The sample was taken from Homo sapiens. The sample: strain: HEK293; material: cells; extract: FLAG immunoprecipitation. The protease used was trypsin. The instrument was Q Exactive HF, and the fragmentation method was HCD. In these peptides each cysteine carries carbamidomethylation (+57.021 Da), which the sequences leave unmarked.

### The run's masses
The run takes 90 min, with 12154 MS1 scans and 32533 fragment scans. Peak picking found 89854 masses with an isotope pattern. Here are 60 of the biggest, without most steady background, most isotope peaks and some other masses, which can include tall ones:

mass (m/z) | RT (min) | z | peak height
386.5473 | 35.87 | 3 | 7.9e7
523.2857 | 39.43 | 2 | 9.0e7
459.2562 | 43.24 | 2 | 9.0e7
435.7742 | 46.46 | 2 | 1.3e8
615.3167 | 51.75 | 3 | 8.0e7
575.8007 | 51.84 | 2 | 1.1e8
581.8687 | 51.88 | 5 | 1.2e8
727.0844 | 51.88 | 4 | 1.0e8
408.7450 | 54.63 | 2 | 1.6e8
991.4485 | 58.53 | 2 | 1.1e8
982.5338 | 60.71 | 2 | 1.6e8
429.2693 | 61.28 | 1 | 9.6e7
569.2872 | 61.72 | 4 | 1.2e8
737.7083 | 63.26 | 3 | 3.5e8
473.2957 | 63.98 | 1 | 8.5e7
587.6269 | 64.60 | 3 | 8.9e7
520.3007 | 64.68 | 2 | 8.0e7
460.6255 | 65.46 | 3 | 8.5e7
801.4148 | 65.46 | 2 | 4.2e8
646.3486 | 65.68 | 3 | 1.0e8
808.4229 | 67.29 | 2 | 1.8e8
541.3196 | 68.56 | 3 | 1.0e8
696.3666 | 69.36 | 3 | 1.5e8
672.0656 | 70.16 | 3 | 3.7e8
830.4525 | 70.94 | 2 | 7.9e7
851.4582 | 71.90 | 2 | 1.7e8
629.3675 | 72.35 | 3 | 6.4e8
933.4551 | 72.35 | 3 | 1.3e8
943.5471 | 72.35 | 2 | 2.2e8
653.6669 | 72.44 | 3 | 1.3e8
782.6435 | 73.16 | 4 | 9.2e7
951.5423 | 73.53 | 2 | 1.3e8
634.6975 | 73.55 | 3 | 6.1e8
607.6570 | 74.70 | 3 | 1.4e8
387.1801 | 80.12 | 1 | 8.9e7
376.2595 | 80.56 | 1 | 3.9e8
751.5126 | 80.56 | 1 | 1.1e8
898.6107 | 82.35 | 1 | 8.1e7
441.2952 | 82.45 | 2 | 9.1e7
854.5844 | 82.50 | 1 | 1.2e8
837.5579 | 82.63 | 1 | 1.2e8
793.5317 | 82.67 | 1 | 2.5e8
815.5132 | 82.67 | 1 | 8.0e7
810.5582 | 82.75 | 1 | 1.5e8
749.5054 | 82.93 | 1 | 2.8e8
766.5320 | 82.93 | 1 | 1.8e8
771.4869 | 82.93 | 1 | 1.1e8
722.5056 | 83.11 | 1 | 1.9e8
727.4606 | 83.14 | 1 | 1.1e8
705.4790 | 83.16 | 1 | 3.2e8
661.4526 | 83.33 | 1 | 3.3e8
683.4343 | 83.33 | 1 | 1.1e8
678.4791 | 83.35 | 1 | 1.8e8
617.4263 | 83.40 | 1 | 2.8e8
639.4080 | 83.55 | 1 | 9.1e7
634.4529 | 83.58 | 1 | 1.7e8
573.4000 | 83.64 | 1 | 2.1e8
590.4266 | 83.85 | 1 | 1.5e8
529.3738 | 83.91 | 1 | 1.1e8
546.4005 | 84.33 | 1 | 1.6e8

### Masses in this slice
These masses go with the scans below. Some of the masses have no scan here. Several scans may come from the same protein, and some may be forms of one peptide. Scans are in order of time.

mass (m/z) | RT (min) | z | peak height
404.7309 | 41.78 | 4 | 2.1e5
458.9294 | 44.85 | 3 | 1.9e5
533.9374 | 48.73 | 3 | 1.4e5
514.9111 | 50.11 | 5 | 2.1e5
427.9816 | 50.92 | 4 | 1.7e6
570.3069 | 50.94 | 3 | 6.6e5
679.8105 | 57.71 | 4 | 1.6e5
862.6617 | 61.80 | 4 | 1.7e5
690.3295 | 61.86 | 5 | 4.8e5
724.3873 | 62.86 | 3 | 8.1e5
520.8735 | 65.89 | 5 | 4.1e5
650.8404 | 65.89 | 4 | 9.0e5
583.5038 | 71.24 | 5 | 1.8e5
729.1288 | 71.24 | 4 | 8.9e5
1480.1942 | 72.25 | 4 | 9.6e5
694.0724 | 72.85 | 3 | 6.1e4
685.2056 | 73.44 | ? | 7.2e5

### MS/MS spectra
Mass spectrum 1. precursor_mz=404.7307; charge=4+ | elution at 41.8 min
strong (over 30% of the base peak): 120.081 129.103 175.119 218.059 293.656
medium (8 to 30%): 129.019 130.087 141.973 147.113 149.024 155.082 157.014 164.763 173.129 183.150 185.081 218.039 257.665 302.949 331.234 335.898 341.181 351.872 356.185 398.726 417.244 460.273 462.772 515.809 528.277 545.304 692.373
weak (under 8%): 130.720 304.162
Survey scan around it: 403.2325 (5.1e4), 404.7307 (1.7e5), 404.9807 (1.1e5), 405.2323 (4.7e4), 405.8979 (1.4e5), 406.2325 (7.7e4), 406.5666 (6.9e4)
Peptide: RGRTDPLKFQIER
Reliability: secure
Runners-up: none in contention
Peak identities: 120.081 is immonium F; 175.119 is y1; 293.656 is b5++; 304.162 is y2; 398.726 is b7++; 417.244 is y3; 462.772 is b8++; 515.809 is y8++; 528.277 is y4-NH3; 545.304 is y4; 692.373 is y5

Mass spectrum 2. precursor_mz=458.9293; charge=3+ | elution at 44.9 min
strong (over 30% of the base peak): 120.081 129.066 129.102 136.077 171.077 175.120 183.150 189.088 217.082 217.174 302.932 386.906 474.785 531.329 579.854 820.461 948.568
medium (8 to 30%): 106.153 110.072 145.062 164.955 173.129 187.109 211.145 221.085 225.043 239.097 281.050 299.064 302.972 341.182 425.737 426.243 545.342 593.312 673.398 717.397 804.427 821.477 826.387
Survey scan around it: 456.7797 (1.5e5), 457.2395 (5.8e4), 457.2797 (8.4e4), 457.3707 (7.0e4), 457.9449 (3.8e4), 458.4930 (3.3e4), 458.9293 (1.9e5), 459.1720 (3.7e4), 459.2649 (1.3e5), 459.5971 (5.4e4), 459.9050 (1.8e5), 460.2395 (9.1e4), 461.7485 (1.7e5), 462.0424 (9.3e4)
Peptide: TDPLKFQIERK
Reliability: secure
Runners-up: none in contention
Peak identities: 120.081 is immonium F; 129.102 is y1-H2O; 189.088 is a2; 217.082 is b2; 386.906 is y9+++; 474.785 is y7++; 531.329 is y8++; 545.342 is y4; 579.854 is y9++; 673.398 is y5; 820.461 is y6; 948.568 is y7

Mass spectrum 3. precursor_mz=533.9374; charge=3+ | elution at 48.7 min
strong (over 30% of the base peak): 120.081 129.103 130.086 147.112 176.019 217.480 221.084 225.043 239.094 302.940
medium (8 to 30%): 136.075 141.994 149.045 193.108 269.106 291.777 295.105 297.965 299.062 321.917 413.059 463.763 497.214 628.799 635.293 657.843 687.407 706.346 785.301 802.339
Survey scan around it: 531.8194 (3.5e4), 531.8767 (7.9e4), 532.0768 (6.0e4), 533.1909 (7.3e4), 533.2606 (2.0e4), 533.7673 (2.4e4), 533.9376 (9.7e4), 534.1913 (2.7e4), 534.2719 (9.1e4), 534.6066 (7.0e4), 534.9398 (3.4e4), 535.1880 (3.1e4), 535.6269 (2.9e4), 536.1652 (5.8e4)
Peptide: HMEVCQKLQDALK
Reliability: secure
Runners-up: none in contention
Peak identities: 129.103 is y1-H2O; 130.086 is y1-NH3; 147.112 is y1; 269.106 is b2; 463.763 is y8-NH3++; 497.214 is b4; 635.293 is b10++; 657.843 is y11-NH3++; 687.407 is y6; 785.301 is b6

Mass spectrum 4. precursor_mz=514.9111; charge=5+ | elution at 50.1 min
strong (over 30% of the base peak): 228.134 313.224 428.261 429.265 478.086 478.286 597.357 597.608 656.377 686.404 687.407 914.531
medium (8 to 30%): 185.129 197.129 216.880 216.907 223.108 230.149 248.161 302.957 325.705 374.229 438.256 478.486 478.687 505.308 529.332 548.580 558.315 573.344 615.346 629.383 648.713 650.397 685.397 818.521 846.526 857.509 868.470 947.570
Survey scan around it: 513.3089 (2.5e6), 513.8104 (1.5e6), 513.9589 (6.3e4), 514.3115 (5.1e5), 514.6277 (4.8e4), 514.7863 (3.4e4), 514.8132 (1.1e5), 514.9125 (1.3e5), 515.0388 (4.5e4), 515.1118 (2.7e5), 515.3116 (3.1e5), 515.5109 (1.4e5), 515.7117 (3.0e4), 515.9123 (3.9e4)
Peptide: AIPVTRPVPVTKPVTVSRPMPVTK
Reliability: uncertain
Runners-up: none in contention
Peak identities: 185.129 is b2; 230.149 is y2-H2O; 248.161 is y2; 478.086 is y22^5; 478.286 is y22^5 13C; 478.486 is y22^5 13C2; 478.687 is y22^5 13C3; 558.315 is y10++; 656.377 is y12++; 857.509 is precursor+++; 914.531 is b9-NH3

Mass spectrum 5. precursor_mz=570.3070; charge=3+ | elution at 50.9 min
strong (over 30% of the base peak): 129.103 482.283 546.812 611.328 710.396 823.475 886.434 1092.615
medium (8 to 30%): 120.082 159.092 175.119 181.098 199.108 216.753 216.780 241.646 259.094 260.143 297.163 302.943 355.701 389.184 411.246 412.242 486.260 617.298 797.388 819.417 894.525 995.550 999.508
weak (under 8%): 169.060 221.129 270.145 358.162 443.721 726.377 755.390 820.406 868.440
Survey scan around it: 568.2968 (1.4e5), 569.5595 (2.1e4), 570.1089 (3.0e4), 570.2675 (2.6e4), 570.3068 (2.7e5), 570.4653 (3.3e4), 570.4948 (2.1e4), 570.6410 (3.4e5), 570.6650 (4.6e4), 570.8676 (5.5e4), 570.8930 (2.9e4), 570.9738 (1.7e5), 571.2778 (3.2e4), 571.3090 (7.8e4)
Peptide: MKEEVPTALVEAHVR
Reliability: secure
Runners-up: none in contention
Peak identities: 175.119 is y1; 181.098 is internal-PT-H2O; 199.108 is internal-PT; 241.646 is y4++; 259.094 is internal-EE; 260.143 is b2; 270.145 is internal-PTA; 297.163 is y5-H2O++; 355.701 is y6++; 358.162 is internal-EEV; 389.184 is b3; 411.246 is y3; 412.242 is y7++; 443.721 is b8++; 482.283 is y4; 546.812 is y10++; 611.328 is y5; 617.298 is b5; 710.396 is y6; 797.388 is b7-H2O; 823.475 is y7; 886.434 is b8; 894.525 is y8; 995.550 is y9; 999.508 is b9; 1092.615 is y10

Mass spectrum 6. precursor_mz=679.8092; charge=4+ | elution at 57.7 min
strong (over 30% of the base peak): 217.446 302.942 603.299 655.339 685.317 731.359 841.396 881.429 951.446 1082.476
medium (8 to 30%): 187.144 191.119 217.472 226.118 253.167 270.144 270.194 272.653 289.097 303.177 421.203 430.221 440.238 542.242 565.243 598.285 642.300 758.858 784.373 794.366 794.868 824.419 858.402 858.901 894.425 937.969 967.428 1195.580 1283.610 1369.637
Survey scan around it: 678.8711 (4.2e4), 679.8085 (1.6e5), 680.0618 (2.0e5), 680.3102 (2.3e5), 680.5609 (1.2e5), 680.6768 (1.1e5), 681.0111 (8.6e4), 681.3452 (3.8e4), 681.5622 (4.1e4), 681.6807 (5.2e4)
Peptide: LRCPQEGCGAAFSSLMGYQYHQR
Reliability: secure
Runners-up: none in contention
Peak identities: 226.118 is internal-PQ; 253.167 is b2-NH3; 270.194 is b2; 289.097 is internal-CGA; 303.177 is y2; 421.203 is b7++; 430.221 is b3; 440.238 is y3; 565.243 is b10++; 598.285 is y9++; 603.299 is y4; 655.339 is b5; 685.317 is y11++; 731.359 is y5; 758.858 is y12++; 784.373 is b6; 794.366 is y13++; 794.868 is y13++ 13C; 841.396 is b7; 858.402 is y15++; 858.901 is y15++ 13C; 894.425 is y6; 951.446 is y7; 1082.476 is y8; 1195.580 is y9; 1369.637 is y11

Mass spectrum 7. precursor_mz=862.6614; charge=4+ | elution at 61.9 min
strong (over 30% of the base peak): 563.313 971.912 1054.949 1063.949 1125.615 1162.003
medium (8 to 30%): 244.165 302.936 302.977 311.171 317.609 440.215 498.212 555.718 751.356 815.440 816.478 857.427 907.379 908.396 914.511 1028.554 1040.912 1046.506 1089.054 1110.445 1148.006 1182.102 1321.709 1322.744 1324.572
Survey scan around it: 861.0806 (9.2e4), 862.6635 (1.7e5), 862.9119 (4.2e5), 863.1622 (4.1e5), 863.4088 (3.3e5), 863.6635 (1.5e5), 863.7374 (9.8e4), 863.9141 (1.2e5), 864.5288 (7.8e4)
Peptide: GHREEEQEDLTKDMDEPSPVPNVEEVTLPK
Reliability: probable
Runners-up: none in contention
Peak identities: 244.165 is y2; 311.171 is internal-VPN; 440.215 is internal-PNVE; 498.212 is b8++; 555.718 is b9++; 563.313 is y10++; 815.440 is y7; 907.379 is b15++; 914.511 is y8; 971.912 is b16++; 1028.554 is y9; 1054.949 is b18-H2O++; 1063.949 is b18++; 1110.445 is b9; 1125.615 is y10; 1162.003 is b20++; 1324.572 is b11

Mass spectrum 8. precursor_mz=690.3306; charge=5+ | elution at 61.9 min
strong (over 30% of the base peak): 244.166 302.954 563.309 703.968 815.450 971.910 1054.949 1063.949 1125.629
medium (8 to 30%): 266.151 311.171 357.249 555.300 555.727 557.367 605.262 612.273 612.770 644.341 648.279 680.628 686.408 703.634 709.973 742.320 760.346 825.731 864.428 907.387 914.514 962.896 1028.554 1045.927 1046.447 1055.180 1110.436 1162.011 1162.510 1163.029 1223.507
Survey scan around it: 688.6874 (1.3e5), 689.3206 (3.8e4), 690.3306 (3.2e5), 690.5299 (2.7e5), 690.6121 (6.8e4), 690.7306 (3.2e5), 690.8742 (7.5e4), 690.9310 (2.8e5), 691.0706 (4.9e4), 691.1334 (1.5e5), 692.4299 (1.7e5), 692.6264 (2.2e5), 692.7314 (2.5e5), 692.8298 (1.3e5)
The same neutral mass as scan 7, at another charge and at about the same time. Shared peaks include scan 7's b18++, b20++, y2, y7, y8, y9, y10 and y10++.
Peptide: GHREEEQEDLTKDMDEPSPVPNVEEVTLPK
Reliability: probable
Runners-up: none in contention
Peak identities: 244.166 is y2; 311.171 is internal-VPN; 357.249 is y3; 555.727 is b9++; 557.367 is y5; 563.309 is y10++; 605.262 is b15+++; 612.273 is b10++; 612.770 is b10++ 13C; 648.279 is b16+++; 680.628 is b17+++; 686.408 is y6; 815.450 is y7; 907.387 is b15++; 914.514 is y8; 962.896 is b16-H2O++; 971.910 is b16++; 1028.554 is y9; 1054.949 is b18-H2O++; 1063.949 is b18++; 1110.436 is b9; 1125.629 is y10; 1162.011 is b20++; 1162.510 is b20++ 13C; 1223.507 is b10

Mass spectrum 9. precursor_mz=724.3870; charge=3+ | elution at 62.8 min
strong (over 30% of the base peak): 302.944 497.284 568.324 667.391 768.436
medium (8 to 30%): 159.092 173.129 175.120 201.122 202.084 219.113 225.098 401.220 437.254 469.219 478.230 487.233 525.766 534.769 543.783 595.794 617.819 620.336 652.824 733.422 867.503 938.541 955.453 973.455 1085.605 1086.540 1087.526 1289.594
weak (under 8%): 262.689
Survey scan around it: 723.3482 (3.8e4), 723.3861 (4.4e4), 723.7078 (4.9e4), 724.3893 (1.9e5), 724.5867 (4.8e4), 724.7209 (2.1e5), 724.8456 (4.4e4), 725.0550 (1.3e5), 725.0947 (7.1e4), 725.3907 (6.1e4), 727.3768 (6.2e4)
Peptide: EAAGKSSGPTSLFAVTVAPPGAR
Reliability: probable
Runners-up: none in contention
Peak identities: 173.129 is internal-SL-CO; 175.120 is y1; 201.122 is internal-SL; 219.113 is internal-FA; 478.230 is b11-H2O++; 487.233 is b11++; 497.284 is y5; 534.769 is b12-H2O++; 543.783 is b12++; 568.324 is y6; 652.824 is b14++; 667.391 is y7; 733.422 is y15-H2O++; 768.436 is y8; 867.503 is y9; 938.541 is y10; 955.453 is b11-H2O; 973.455 is b11; 1085.605 is y11; 1086.540 is b12

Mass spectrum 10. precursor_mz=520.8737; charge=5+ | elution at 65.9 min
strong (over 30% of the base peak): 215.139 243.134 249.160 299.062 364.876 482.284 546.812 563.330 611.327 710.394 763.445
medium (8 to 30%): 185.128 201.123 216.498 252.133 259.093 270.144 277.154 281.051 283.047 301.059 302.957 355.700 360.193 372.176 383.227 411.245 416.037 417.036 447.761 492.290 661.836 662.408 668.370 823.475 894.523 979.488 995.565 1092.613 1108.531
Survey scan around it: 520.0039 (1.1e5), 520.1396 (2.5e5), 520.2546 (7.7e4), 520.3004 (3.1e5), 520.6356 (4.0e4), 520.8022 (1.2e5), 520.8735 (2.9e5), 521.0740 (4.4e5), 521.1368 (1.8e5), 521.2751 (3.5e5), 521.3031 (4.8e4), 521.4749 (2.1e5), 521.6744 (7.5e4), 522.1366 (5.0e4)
Compared with scan 5, the neutral mass is about 891.43 Da heavier. Shared peaks include scan 5's y5, y6, y6++, y7, y8, y9, y10 and y10++.
Peptide: SALEEFSKMKEEVPTALVEAHVR
Reliability: probable
Runners-up: none in contention
Peak identities: 252.133 is internal-PTA-H2O; 270.144 is internal-PTA; 355.700 is y6++; 364.876 is y10+++; 372.176 is internal-LEE; 383.227 is internal-PTAL; 411.245 is y3; 447.761 is y8++; 482.284 is y4; 546.812 is y10++; 611.327 is y5; 710.394 is y6; 823.475 is y7; 894.523 is y8; 995.565 is y9; 1092.613 is y10

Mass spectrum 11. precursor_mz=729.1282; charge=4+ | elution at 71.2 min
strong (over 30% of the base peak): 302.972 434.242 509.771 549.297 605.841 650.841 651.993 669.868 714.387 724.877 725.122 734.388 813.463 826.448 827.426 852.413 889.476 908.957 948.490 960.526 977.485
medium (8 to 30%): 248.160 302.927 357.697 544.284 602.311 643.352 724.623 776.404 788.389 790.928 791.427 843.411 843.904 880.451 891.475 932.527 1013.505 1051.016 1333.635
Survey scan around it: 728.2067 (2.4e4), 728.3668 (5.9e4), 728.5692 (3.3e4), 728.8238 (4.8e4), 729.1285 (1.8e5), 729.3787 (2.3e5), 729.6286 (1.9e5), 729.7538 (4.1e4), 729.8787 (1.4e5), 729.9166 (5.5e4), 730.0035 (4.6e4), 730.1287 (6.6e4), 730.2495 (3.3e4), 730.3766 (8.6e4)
Peptide: RTSAQVAVFHLQEIAEDELARDWTK
Reliability: secure
Runners-up: none in contention
Peak identities: 248.160 is y2; 357.697 is b7++; 434.242 is y3; 509.771 is y8++; 544.284 is b5; 549.297 is b10++; 605.841 is b11++; 643.352 is b6; 651.993 is y16+++; 669.868 is b12++; 714.387 is b7; 724.623 is precursor-H2O++++; 724.877 is precursor-NH3++++; 725.122 is precursor-NH3++++ 13C; 734.388 is b13++; 776.404 is y6; 788.389 is y13++; 790.928 is b14++; 791.427 is b14++ 13C; 813.463 is b8; 826.448 is b15++; 827.426 is b22+++; 843.411 is y14-H2O++; 843.904 is y14-NH3++; 852.413 is y14++; 908.957 is y15++; 932.527 is a9; 948.490 is b17++; 960.526 is b9; 977.485 is y16++; 1051.016 is y17++; 1333.635 is y11

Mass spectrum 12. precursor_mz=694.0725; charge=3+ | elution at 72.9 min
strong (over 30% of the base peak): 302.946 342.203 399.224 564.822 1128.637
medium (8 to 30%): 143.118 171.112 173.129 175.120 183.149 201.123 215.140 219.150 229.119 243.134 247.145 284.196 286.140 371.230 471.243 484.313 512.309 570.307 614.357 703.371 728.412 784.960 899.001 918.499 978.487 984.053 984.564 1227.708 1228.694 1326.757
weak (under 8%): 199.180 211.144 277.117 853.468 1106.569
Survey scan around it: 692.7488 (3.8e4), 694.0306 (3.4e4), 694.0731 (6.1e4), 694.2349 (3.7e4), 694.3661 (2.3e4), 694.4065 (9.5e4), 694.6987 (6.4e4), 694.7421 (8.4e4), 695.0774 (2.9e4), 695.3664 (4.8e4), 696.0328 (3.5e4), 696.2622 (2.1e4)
Peptide: LGLDILEVVPISKSEALQR
Reliability: secure
Runners-up: none in contention
Peak identities: 143.118 is a2; 171.112 is b2; 173.129 is internal-IS-CO; 175.120 is y1; 183.149 is internal-PI-CO; 201.123 is internal-IS; 211.144 is internal-PI; 215.140 is internal-LE-CO; 229.119 is internal-LD; 243.134 is internal-LE; 284.196 is b3; 286.140 is internal-GLD; 342.203 is internal-LDI; 371.230 is a4; 399.224 is b4; 471.243 is internal-DILE; 484.313 is a5; 512.309 is b5; 564.822 is y10++; 614.357 is y11++; 703.371 is y6; 728.412 is y13++; 784.960 is y14++; 899.001 is y16++; 918.499 is y8; 984.053 is y18++; 1128.637 is y10; 1227.708 is y11; 1326.757 is y12

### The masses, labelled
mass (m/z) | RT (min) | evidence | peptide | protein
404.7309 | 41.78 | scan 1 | RGRTDPLKFQIER | MRPL19
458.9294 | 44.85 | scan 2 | TDPLKFQIERK | MRPL19
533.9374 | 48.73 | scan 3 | HMEVCQKLQDALK | ZNF512B
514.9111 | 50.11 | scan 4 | AIPVTRPVPVTKPVTVSRPMPVTK (uncertain) | ZNF512B, if the peptide is right
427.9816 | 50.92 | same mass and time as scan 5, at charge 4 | MKEEVPTALVEAHVR | SMARCC2
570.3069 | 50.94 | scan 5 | MKEEVPTALVEAHVR | SMARCC2
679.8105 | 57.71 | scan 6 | LRCPQEGCGAAFSSLMGYQYHQR | ZNF512B
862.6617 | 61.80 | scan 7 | GHREEEQEDLTKDMDEPSPVPNVEEVTLPK | SMARCC2
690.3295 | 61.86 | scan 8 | GHREEEQEDLTKDMDEPSPVPNVEEVTLPK | SMARCC2
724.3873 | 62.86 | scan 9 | EAAGKSSGPTSLFAVTVAPPGAR | HNRNPU
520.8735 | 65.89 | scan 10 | SALEEFSKMKEEVPTALVEAHVR | SMARCC2
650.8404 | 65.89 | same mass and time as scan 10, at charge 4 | SALEEFSKMKEEVPTALVEAHVR | SMARCC2
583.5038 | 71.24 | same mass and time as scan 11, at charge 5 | RTSAQVAVFHLQEIAEDELARDWTK | ZNF512B
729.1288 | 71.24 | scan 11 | RTSAQVAVFHLQEIAEDELARDWTK | ZNF512B
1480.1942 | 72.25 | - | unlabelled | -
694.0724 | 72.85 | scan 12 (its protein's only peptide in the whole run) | LGLDILEVVPISKSEALQR | DHX40 (rests on one peptide)
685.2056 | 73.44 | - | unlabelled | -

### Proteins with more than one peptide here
- Scans 1 and 2: 2 peptides of Large ribosomal subunit protein bL19m (MRPL19, P49406). These scans cover residues 84-97 of its 292 residues.
- Scans 3, 6 and 11: 3 peptides of Zinc finger protein 512B (ZNF512B, Q96KM6). These scans cover residues 529-541, 594-616 and 684-708 of its 892 residues. Scan 4 may belong here too.
- Scans 5, 7, 8 and 10: 3 peptides of SWI/SNF complex subunit SMARCC2 (SMARCC2, Q8TAQ2). These scans cover residues 330-359 and 695-717 of its 1214 residues.